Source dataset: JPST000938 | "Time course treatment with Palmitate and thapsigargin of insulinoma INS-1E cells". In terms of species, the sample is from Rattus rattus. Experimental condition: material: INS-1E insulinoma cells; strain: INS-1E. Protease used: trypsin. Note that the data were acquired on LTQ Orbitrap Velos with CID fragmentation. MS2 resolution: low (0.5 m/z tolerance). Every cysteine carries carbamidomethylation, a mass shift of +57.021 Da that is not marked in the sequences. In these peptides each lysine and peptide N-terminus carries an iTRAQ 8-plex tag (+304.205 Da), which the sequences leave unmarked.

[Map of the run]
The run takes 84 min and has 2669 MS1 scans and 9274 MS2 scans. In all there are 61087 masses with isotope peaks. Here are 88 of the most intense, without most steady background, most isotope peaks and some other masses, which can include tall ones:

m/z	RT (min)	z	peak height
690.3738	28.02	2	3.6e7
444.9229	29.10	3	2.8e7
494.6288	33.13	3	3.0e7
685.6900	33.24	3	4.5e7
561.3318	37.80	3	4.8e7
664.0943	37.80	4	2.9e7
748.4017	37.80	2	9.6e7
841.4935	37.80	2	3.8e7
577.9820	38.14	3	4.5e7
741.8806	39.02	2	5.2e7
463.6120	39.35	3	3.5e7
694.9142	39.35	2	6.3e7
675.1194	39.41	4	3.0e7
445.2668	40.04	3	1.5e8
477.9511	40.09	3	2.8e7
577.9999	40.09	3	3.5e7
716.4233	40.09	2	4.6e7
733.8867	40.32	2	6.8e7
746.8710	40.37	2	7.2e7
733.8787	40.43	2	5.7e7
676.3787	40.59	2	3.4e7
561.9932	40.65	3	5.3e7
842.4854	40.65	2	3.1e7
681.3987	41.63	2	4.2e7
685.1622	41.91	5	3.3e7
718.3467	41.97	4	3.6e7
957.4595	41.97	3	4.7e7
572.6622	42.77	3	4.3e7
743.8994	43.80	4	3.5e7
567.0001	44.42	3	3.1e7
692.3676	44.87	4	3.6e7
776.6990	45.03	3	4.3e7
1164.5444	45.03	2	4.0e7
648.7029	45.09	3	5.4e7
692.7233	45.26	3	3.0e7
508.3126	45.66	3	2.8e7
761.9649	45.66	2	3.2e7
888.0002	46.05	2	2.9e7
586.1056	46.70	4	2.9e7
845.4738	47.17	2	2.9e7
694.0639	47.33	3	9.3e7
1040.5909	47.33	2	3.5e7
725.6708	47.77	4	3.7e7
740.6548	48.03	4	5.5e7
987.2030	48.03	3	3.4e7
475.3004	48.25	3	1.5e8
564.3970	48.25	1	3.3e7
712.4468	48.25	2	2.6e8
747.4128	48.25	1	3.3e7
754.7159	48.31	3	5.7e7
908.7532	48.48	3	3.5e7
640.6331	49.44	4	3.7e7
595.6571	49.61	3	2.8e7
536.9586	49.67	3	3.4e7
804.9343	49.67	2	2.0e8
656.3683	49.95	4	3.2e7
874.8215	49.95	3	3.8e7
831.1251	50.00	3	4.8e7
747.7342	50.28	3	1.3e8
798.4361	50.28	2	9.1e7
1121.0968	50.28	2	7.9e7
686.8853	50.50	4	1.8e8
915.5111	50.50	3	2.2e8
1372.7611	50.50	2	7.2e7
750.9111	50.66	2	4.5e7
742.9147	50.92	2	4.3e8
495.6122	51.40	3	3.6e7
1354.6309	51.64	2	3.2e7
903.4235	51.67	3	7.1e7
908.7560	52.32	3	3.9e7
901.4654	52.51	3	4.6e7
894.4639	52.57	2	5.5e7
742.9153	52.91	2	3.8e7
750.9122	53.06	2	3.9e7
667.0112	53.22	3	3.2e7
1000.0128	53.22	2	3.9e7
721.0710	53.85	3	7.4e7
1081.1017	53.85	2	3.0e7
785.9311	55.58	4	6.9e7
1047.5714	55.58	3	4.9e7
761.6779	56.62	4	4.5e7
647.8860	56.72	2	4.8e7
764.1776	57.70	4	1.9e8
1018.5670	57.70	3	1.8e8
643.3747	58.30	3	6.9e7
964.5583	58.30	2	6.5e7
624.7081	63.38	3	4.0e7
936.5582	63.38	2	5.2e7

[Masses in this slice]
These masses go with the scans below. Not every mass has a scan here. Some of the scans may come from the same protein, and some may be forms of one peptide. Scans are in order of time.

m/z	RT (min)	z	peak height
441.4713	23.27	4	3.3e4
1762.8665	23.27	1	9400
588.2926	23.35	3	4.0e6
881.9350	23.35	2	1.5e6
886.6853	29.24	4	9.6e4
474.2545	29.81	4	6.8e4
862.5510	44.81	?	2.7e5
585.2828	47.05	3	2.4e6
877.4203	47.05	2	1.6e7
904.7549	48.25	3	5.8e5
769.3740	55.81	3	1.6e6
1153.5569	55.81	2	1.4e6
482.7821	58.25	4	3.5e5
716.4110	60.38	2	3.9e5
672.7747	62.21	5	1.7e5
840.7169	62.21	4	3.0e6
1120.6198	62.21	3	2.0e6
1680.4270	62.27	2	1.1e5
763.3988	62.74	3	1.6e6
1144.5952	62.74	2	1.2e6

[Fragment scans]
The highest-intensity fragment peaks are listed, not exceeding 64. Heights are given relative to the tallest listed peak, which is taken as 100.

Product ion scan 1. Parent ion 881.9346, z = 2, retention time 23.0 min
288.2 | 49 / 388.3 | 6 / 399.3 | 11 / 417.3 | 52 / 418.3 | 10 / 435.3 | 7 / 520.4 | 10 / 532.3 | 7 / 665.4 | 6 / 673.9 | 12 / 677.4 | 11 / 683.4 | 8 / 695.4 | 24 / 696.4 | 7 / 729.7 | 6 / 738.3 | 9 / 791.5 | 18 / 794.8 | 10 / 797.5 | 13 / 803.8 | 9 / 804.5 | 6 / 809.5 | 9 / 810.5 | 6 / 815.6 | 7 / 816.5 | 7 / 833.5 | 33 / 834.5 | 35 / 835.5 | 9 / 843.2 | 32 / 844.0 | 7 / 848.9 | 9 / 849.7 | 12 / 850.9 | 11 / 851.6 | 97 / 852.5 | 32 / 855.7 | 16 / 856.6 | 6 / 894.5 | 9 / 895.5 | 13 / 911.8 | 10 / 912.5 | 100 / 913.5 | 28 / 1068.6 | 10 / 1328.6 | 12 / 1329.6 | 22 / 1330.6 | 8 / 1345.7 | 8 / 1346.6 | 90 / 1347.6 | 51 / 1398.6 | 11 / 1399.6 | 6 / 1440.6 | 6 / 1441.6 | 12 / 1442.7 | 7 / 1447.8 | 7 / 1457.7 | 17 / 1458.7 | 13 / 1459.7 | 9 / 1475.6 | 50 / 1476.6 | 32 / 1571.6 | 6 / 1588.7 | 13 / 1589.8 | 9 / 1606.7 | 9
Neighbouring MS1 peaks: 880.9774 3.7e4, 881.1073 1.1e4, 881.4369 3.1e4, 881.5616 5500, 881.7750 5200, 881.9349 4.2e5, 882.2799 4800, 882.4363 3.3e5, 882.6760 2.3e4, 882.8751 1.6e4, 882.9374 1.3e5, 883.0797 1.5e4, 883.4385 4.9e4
Peak labels: [(288.2, "y2"), (417.3, "y3"), (532.3, "y4"), (695.4, "y5"), (851.6, "y6"), (520.4, "b2"), (683.4, "b3"), (797.5, "b4"), (912.5, "b5"), (1068.6, "b6"), (1346.6, "b8"), (673.9, "b8++"), (1475.6, "b9"), (1588.7, "b10"), (399.3, "y3-H2O"), (677.4, "y5-H2O"), (665.4, "b3-H2O"), (894.5, "b5-H2O"), (895.5, "b5-NH3"), (1328.6, "b8-H2O"), (1329.6, "b8-NH3"), (1457.7, "b9-H2O"), (1571.6, "b10-NH3"), (1447.8, "a9"), (418.3, "y3 iso1"), (696.4, "y5 iso1"), (852.5, "y6 iso1"), (913.5, "b5 iso1"), (1330.6, "b8-NH3 iso1"), (1347.6, "b8 iso1"), (1476.6, "b9 iso1"), (1589.8, "b10 iso1")]
Peptide call: TNYNDRYDEIR (0.99)
Source protein: 60S ribosomal protein L7a (AABR07003273.1, A0A0G2K6A5, Rattus norvegicus)

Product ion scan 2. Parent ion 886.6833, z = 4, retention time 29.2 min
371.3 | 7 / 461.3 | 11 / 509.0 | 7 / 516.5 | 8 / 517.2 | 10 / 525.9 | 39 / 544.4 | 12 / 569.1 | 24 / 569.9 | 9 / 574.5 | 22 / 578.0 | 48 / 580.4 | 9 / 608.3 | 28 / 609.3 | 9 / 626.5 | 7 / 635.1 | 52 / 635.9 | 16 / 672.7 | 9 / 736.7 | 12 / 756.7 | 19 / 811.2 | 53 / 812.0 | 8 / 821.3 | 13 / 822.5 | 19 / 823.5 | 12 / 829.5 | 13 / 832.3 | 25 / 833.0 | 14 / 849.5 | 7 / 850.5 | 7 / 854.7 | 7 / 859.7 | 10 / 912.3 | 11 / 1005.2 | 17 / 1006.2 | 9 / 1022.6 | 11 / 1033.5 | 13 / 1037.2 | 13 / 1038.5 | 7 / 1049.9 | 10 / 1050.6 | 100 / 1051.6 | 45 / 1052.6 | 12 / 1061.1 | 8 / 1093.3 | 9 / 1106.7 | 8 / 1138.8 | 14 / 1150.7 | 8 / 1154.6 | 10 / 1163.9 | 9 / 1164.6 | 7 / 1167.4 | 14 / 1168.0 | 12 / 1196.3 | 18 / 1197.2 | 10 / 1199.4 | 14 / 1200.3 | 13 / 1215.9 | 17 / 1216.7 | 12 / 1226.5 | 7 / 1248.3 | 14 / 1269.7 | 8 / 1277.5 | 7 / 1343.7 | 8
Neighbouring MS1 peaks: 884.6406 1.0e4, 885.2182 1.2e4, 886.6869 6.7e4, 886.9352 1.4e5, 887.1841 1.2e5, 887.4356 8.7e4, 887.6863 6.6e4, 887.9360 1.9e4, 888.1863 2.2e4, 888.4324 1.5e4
Peak labels: [(371.3, "y3"), (1154.6, "y11"), (578.0, "y11++"), (635.1, "y12++"), (756.7, "y15++"), (821.3, "y16++"), (1150.7, "y22++"), (1199.4, "y23++"), (461.3, "b1"), (849.5, "b4"), (1050.6, "b6"), (525.9, "b6++"), (574.5, "b7++"), (1343.7, "b9"), (736.7, "b10++"), (829.5, "b12++"), (1138.8, "b18++"), (1033.5, "b6-NH3"), (1226.5, "b8-H2O"), (672.7, "b9++ or y19+++"), (832.3, "y24+++ or b4-NH3"), (1037.2, "y20++ or b16-NH3++"), (1051.6, "b6 iso1")]
Peptide call: RPQYSNPPVQGEVM[Oxidation]EGADNQGAGEQGRPVR (0.90)
Source protein: Y-box-binding protein 1 (Ybx1, P62961, Rattus norvegicus)

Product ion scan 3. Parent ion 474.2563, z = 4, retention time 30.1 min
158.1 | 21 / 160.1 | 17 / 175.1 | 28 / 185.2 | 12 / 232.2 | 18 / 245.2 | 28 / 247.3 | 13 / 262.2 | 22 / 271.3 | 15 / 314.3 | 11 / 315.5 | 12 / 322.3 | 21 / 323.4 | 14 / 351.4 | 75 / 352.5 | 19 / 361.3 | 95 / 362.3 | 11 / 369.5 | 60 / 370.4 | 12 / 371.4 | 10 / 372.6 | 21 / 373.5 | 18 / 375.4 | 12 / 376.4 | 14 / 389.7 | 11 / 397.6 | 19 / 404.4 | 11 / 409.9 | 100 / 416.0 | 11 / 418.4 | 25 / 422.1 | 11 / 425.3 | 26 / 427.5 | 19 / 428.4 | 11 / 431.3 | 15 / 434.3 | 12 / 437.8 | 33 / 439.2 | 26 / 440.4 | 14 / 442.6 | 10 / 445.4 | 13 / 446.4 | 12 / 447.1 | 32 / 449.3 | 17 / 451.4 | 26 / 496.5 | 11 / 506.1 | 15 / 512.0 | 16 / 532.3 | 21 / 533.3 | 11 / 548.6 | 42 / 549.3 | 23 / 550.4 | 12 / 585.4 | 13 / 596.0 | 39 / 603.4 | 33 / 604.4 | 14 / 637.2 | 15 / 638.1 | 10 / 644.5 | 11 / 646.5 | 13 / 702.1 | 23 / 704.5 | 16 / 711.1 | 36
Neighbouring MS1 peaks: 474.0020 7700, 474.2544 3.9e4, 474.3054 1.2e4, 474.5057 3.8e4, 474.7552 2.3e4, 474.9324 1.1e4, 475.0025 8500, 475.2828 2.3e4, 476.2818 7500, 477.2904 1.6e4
Peak labels: [(175.1, "y1"), (262.2, "y2"), (361.3, "y3"), (603.4, "y5"), (704.5, "y6"), (434.3, "b1"), (409.9, "b4++"), (596.0, "b7++"), (646.5, "b8++"), (711.1, "b9++"), (362.3, "y3 iso1"), (604.4, "y5 iso1")]
Peptide call: ERLDQPM[Oxidation]TEIVSR (0.99)
Source protein: Ubiquitin-like modifier-activating enzyme 1 (Uba1, Q5U300, Rattus norvegicus)

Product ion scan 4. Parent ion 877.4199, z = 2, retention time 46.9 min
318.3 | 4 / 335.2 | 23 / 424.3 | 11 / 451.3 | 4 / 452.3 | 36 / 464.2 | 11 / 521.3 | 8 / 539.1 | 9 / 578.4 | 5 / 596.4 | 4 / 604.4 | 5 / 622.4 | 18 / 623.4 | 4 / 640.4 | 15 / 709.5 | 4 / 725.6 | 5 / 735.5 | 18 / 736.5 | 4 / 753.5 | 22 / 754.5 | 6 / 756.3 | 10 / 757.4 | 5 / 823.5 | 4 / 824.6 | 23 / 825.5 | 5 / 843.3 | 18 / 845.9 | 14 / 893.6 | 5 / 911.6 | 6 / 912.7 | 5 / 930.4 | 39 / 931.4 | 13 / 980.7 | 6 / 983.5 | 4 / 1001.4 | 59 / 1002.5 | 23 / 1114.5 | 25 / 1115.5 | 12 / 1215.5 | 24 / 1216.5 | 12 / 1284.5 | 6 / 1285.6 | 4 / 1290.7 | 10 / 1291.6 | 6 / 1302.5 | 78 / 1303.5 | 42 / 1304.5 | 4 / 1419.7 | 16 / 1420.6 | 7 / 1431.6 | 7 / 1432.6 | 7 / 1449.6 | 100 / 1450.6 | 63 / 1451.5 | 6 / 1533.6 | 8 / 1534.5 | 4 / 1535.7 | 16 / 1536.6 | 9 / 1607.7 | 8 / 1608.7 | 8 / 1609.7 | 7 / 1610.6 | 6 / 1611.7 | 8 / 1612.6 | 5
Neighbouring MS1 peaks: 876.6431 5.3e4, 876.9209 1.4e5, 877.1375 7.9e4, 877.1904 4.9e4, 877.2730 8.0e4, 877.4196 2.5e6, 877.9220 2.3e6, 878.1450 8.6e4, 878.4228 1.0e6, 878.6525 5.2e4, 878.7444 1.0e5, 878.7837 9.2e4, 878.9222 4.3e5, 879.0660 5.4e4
Peak labels: [(335.2, "y2"), (464.2, "y3"), (756.3, "y5"), (843.3, "y6"), (930.4, "y7"), (1001.4, "y8"), (1114.5, "y9"), (1215.5, "y10"), (1302.5, "y11"), (452.3, "b1"), (539.1, "b2"), (640.4, "b3"), (753.5, "b4"), (824.6, "b5"), (911.6, "b6"), (1290.7, "b9"), (1419.7, "b10"), (983.5, "y8-H2O"), (1284.5, "y11-H2O"), (521.3, "b2-H2O"), (622.4, "b3-H2O"), (735.5, "b4-H2O"), (893.6, "b6-H2O"), (424.3, "a1"), (725.6, "a4"), (736.5, "b4-H2O iso1"), (754.5, "b4 iso1"), (757.4, "y5 iso1"), (931.4, "y7 iso1"), (1002.5, "y8 iso1"), (1115.5, "y9 iso1"), (1216.5, "y10 iso1"), (1291.6, "b9 iso1"), (1303.5, "y11 iso1"), (1420.6, "b10 iso1")]
Peptide call: FSTIASSYEECR (0.99)
Source protein: Dipeptidyl peptidase 3 (Dpp3, O55096, Rattus norvegicus)

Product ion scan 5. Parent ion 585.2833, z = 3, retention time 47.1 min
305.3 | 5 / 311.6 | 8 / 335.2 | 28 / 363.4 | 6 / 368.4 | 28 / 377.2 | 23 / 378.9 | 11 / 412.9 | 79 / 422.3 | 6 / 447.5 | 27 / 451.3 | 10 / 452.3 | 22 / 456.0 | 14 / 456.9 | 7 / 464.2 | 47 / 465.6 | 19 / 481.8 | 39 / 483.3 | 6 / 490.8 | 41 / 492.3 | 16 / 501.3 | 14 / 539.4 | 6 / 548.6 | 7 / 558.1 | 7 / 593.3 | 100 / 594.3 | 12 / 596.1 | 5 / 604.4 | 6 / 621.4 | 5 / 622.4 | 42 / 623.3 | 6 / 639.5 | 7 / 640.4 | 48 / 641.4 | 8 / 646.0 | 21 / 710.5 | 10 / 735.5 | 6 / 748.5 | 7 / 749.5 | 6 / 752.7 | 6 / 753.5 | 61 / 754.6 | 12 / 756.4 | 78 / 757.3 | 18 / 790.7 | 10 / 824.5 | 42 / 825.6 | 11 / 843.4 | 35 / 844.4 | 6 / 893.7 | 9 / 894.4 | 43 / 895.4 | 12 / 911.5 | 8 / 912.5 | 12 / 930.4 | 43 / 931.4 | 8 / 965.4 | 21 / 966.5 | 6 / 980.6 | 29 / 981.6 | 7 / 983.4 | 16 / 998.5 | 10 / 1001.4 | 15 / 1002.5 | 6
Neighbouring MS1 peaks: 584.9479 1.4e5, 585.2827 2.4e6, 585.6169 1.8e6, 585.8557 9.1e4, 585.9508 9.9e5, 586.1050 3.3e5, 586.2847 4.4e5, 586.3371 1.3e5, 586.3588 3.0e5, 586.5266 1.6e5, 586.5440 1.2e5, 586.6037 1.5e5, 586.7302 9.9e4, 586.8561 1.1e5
The same neutral mass as scan 4, in a different charge state and at about the same time. Recurring here: that scan's b5, b6, y2, y3, y5, y6, y7 and y8.
Peak labels: [(335.2, "y2"), (464.2, "y3"), (593.3, "y4"), (756.4, "y5"), (378.9, "y5++"), (843.4, "y6"), (422.3, "y6++"), (930.4, "y7"), (465.6, "y7++"), (1001.4, "y8"), (501.3, "y8++"), (558.1, "y9++"), (452.3, "b1"), (539.4, "b2"), (640.4, "b3"), (753.5, "b4"), (824.5, "b5"), (911.5, "b6"), (998.5, "b7"), (646.0, "b9++"), (710.5, "b10++"), (790.7, "b11++"), (983.4, "y8-H2O"), (492.3, "y8-H2O++"), (622.4, "b3-H2O"), (735.5, "b4-H2O"), (447.5, "b6-H2O++"), (980.6, "b7-H2O"), (490.8, "b7-H2O++"), (594.3, "y4 iso1"), (623.3, "b3-H2O iso1"), (641.4, "b3 iso1"), (754.6, "b4 iso1"), (757.3, "y5 iso1"), (825.6, "b5 iso1"), (844.4, "y6 iso1"), (931.4, "y7 iso1"), (981.6, "b7-H2O iso1"), (1002.5, "y8 iso1")]
Peptide call: FSTIASSYEECR (0.99)
Source protein: Dipeptidyl peptidase 3 (Dpp3, O55096, Rattus norvegicus)

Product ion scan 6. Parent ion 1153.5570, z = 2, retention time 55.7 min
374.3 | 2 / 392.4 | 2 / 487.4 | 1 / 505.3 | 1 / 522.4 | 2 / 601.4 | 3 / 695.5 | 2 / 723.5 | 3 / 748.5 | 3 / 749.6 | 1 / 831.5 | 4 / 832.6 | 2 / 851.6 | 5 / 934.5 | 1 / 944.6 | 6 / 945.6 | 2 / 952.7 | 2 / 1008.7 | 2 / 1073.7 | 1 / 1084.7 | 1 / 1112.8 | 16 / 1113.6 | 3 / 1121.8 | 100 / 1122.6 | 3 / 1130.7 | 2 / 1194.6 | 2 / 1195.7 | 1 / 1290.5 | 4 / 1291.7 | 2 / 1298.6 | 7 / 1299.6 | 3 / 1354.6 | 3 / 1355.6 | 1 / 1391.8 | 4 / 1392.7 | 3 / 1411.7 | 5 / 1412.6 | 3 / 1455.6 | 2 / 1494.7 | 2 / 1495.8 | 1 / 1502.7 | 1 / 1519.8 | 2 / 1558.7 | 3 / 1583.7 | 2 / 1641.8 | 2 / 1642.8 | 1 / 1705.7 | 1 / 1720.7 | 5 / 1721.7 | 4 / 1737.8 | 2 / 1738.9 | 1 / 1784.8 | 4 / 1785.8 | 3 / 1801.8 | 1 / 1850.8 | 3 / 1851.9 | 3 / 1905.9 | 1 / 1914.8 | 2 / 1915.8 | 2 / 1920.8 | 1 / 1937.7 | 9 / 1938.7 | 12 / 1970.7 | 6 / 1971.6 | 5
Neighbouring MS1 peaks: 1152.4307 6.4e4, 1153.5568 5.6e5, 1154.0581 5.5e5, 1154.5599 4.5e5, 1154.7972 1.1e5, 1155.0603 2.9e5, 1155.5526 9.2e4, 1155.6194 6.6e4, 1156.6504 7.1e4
Peak labels: [(601.4, "y5"), (748.5, "y6"), (1008.7, "y8"), (1354.6, "y11"), (1455.6, "y12"), (723.5, "b3"), (851.6, "b4"), (1112.8, "b6"), (1298.6, "b8"), (1411.7, "b9"), (1558.7, "b10"), (1784.8, "y14-NH3"), (749.6, "y6 iso1"), (1299.6, "b8 iso1"), (1355.6, "y11 iso1"), (1412.6, "b9 iso1"), (1785.8, "y14-NH3 iso1")]
Peptide call: SLW[Dioxidation]QTCGELM[Oxidation]FSLEPR (0.90)
Source protein: Dipeptidyl peptidase 3 (Dpp3, O55096, Rattus norvegicus)

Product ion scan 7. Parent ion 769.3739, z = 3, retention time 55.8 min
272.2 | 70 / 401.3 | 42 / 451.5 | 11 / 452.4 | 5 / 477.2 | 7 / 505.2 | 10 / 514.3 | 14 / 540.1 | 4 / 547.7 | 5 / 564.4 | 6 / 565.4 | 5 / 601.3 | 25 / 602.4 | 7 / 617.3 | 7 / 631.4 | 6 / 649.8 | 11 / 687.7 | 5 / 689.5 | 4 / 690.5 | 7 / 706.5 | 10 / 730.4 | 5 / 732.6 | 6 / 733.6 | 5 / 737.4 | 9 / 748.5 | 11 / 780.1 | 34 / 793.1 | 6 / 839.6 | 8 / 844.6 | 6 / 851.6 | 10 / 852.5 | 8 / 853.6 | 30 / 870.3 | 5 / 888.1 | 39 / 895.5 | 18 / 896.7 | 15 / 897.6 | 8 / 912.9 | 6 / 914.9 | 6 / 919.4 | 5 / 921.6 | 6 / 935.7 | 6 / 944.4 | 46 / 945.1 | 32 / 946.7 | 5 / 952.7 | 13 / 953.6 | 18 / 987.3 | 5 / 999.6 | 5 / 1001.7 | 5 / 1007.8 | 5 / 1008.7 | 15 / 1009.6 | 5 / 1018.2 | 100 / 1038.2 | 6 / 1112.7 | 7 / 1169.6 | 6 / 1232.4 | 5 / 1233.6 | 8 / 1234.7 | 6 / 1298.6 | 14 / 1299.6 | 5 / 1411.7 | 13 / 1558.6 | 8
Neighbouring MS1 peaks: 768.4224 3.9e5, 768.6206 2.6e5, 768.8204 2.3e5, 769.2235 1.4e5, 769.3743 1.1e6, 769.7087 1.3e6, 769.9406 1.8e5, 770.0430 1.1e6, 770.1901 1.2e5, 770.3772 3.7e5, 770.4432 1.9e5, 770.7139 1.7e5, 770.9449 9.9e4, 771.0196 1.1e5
The same neutral mass as scan 6, in a different charge state and at about the same time. The peaks in common include that scan's b4, b6, b8, b9, b10, y5 and y6.
Peak labels: [(272.2, "y2"), (401.3, "y3"), (514.3, "y4"), (601.3, "y5"), (748.5, "y6"), (895.5, "y7"), (851.6, "b4"), (1112.7, "b6"), (1169.6, "b7"), (1298.6, "b8"), (649.8, "b8++"), (1411.7, "b9"), (706.5, "b9++"), (1558.6, "b10"), (780.1, "b10++"), (853.6, "b11++"), (896.7, "b12++"), (953.6, "b13++"), (1018.2, "b14++"), (730.4, "y6-H2O"), (888.1, "b12-H2O++"), (944.4, "b13-H2O++"), (505.2, "b2 or y8++"), (602.4, "y5 iso1"), (1299.6, "b8 iso1")]
Peptide call: SLW[Dioxidation]QTCGELM[Oxidation]FSLEPR (0.85)
Source protein: Dipeptidyl peptidase 3 (Dpp3, O55096, Rattus norvegicus)

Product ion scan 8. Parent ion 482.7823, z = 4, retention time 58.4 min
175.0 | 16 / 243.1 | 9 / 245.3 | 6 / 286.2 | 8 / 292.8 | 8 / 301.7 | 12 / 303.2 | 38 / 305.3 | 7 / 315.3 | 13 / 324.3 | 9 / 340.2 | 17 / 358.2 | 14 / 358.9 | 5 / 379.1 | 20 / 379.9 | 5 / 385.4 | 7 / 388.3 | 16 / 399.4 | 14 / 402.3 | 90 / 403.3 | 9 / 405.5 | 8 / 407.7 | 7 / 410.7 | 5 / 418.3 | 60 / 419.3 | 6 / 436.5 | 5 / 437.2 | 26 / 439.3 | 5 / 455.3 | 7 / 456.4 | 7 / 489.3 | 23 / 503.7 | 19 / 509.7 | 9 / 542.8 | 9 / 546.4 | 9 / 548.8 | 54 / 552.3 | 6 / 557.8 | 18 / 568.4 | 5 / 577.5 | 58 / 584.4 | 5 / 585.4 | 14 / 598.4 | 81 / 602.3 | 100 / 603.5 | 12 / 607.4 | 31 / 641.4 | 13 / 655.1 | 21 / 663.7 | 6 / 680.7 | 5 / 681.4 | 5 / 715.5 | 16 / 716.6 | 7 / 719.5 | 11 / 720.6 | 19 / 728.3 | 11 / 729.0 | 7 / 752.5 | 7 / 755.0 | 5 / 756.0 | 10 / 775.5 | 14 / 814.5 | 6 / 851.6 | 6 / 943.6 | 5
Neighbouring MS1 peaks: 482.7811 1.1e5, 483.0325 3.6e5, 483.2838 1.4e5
Peak labels: [(175.0, "y1"), (303.2, "y2"), (402.3, "y3"), (602.3, "y5"), (301.7, "y5++"), (715.5, "y6"), (814.5, "y7"), (407.7, "y7++"), (943.6, "y8"), (577.5, "y10++"), (641.4, "y11++"), (720.6, "y13++"), (756.0, "y14++"), (418.3, "b1"), (489.3, "b2"), (546.4, "b3"), (324.3, "b4++"), (775.5, "b5"), (388.3, "b5++"), (557.8, "b8++"), (607.4, "b9++"), (728.3, "b11++"), (286.2, "y2-NH3"), (455.3, "y4-H2O"), (584.4, "y5-H2O"), (568.4, "y10-H2O++"), (548.8, "b8-H2O++"), (598.4, "b9-H2O++"), (655.1, "b10-H2O++"), (719.5, "b11-H2O++"), (755.0, "b12-H2O++"), (403.3, "y3 iso1"), (419.3, "b1 iso1"), (603.5, "y5 iso1"), (716.6, "y6 iso1")]
Peptide call: LAGTQPLEVLEAVQR (0.99)
Source protein: Ubiquitin-like modifier-activating enzyme 1 (Uba1, Q5U300, Rattus norvegicus)

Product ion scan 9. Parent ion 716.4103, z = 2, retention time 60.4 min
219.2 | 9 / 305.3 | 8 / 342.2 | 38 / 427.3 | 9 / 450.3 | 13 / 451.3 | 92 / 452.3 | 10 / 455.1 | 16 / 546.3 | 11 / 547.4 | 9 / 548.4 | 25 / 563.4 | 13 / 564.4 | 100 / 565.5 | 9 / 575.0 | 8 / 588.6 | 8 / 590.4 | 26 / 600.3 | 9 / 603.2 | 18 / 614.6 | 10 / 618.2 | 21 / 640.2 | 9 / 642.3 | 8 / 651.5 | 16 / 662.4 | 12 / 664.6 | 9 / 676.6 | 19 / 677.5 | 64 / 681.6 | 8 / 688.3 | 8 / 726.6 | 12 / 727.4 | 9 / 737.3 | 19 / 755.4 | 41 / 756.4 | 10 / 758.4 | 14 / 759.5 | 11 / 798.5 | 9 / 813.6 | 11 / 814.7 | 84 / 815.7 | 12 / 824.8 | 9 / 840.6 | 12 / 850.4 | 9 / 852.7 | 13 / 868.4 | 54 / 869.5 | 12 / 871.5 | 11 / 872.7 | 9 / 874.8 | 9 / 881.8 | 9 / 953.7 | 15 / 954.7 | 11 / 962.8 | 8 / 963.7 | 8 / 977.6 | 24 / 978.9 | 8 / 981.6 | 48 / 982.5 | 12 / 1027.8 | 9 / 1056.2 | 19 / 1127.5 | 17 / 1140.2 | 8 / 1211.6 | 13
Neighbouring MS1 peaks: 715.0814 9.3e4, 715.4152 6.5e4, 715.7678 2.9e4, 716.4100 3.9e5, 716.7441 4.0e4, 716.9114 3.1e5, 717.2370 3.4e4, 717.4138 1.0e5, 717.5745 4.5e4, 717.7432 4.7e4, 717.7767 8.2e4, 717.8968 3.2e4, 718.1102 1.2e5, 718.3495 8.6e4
Peak labels: no ion series assigned
Peptide call: unknown

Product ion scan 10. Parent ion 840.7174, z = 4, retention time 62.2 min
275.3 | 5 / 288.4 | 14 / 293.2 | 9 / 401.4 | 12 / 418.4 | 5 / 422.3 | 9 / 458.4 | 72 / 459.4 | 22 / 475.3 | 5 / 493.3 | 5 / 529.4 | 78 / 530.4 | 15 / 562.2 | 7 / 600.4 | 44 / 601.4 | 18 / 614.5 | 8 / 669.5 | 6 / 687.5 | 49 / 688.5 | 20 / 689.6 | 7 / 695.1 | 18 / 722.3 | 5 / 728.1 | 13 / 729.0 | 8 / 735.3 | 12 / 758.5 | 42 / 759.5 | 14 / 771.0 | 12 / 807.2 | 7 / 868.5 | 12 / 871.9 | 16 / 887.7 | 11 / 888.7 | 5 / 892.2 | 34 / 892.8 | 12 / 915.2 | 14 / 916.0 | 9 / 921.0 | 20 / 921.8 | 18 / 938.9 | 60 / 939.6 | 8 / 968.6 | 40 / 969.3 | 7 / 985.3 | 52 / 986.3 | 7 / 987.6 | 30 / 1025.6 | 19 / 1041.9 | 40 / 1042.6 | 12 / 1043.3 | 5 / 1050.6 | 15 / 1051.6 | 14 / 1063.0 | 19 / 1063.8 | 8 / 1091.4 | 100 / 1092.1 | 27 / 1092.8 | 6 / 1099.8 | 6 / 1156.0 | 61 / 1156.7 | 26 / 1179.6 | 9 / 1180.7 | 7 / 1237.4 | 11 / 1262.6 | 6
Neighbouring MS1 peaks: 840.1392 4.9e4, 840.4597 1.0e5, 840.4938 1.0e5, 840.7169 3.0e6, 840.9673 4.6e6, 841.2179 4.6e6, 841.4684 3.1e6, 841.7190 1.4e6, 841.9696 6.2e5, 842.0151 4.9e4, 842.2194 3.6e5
Peak labels: [(288.4, "y2"), (401.4, "y3"), (458.4, "y4"), (529.4, "y5"), (600.4, "y6"), (687.5, "y7"), (887.7, "y9"), (1050.6, "y10"), (1179.6, "y11"), (868.5, "y24+++"), (418.4, "b1"), (735.3, "b10++"), (807.2, "b12++"), (921.0, "b14++"), (985.3, "b15++"), (1041.9, "b16++"), (1091.4, "b17++"), (1156.0, "b18++"), (1237.4, "b19++"), (669.5, "y7-H2O"), (758.5, "y8 or b4"), (459.4, "y4 iso1"), (530.4, "y5 iso1"), (601.4, "y6 iso1"), (688.5, "y7 iso1"), (888.7, "y9 iso1"), (1180.7, "y11 iso1")]
Peptide call: LIVQPNTRLEGSEVQLVEYEASAAGLIR (0.99)
Source protein: Dipeptidyl peptidase 3 (Dpp3, O55096, Rattus norvegicus)

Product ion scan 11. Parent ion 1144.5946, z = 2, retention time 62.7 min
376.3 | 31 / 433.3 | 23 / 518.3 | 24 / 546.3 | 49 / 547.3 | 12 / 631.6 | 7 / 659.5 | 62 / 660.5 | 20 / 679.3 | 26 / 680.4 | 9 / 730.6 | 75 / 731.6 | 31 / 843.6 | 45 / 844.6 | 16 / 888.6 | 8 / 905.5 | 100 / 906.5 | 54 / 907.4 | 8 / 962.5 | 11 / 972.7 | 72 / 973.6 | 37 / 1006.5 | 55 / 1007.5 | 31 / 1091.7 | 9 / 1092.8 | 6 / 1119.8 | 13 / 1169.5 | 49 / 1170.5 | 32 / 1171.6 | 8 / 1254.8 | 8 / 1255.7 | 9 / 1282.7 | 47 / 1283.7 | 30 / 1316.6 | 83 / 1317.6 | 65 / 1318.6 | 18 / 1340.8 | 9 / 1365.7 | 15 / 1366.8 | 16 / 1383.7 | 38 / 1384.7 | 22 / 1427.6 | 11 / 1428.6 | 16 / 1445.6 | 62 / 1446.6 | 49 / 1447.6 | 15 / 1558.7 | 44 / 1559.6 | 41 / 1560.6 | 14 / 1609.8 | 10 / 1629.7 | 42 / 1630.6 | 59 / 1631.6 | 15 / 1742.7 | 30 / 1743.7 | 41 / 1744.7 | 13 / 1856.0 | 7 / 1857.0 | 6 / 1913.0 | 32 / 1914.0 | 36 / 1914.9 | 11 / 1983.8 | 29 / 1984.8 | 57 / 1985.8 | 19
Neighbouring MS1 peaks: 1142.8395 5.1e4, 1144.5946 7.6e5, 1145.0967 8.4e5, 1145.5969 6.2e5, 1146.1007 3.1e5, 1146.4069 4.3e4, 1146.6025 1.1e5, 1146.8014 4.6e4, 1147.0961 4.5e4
Peak labels: [(679.3, "y5"), (905.5, "y7"), (1006.5, "y8"), (1169.5, "y9"), (1316.6, "y10"), (1445.6, "y11"), (1558.7, "y12"), (1629.7, "y13"), (1742.7, "y14"), (1856.0, "y15"), (1913.0, "y16"), (376.3, "b1"), (433.3, "b2"), (546.3, "b3"), (659.5, "b4"), (730.6, "b5"), (843.6, "b6"), (972.7, "b7"), (1119.8, "b8"), (1282.7, "b9"), (1383.7, "b10"), (1609.8, "b12"), (1427.6, "y11-H2O"), (1428.6, "y11-NH3"), (1365.7, "b10-H2O"), (518.3, "a3"), (631.6, "a4"), (1091.7, "a8"), (1254.8, "a9"), (547.3, "b3 iso1"), (660.5, "b4 iso1"), (680.4, "y5 iso1"), (731.6, "b5 iso1"), (844.6, "b6 iso1"), (906.5, "y7 iso1"), (973.6, "b7 iso1"), (1007.5, "y8 iso1"), (1170.5, "y9 iso1"), (1283.7, "b9 iso1"), (1317.6, "y10 iso1"), (1384.7, "b10 iso1"), (1446.6, "y11 iso1"), (1559.6, "y12 iso1"), (1857.0, "y15 iso1"), (1914.0, "y16 iso1")]
Peptide call: AGLLALEFYTPETANW[Dioxidation]R (0.85)
Source protein: Dipeptidyl peptidase 3 (Dpp3, O55096, Rattus norvegicus)

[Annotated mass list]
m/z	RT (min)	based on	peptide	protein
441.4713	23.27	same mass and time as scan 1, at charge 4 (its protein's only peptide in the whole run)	TNYNDRYDEIR	60S ribosomal protein L7a (A0A0G2K6A5) (rests on one peptide)
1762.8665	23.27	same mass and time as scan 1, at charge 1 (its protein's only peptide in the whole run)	TNYNDRYDEIR	60S ribosomal protein L7a (A0A0G2K6A5) (rests on one peptide)
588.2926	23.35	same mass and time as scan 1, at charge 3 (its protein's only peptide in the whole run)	TNYNDRYDEIR	60S ribosomal protein L7a (A0A0G2K6A5) (rests on one peptide)
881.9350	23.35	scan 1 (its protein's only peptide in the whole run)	TNYNDRYDEIR	60S ribosomal protein L7a (A0A0G2K6A5) (rests on one peptide)
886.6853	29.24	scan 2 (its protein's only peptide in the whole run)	RPQYSNPPVQGEVM[Oxidation]EGADNQGAGEQGRPVR	Ybx1 (rests on one peptide)
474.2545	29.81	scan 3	ERLDQPM[Oxidation]TEIVSR	Uba1
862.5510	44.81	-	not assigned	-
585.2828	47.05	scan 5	FSTIASSYEECR	Dpp3
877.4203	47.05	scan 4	FSTIASSYEECR	Dpp3
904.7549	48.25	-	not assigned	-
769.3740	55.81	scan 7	SLW[Dioxidation]QTCGELM[Oxidation]FSLEPR	Dpp3
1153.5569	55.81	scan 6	SLW[Dioxidation]QTCGELM[Oxidation]FSLEPR	Dpp3
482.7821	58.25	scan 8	LAGTQPLEVLEAVQR	Uba1
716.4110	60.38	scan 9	not assigned	-
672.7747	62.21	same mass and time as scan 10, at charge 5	LIVQPNTRLEGSEVQLVEYEASAAGLIR	Dpp3
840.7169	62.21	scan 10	LIVQPNTRLEGSEVQLVEYEASAAGLIR	Dpp3
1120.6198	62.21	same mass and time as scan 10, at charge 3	LIVQPNTRLEGSEVQLVEYEASAAGLIR	Dpp3
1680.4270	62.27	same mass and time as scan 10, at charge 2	LIVQPNTRLEGSEVQLVEYEASAAGLIR	Dpp3
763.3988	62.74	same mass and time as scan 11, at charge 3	AGLLALEFYTPETANW[Dioxidation]R	Dpp3
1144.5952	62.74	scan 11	AGLLALEFYTPETANW[Dioxidation]R	Dpp3

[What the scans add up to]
- Scans 3 and 8: 2 peptides of Ubiquitin-like modifier-activating enzyme 1 (Uba1, Q5U300, Rattus norvegicus). These scans cover residues 679-693 and 1009-1021 of its 1058 residues.
- Scans 4, 5, 6, 7, 10 and 11: 4 peptides of Dipeptidyl peptidase 3 (Dpp3, O55096, Rattus norvegicus). These scans cover residues 142-157, 499-510, 549-565 and 671-698 of its 738 residues.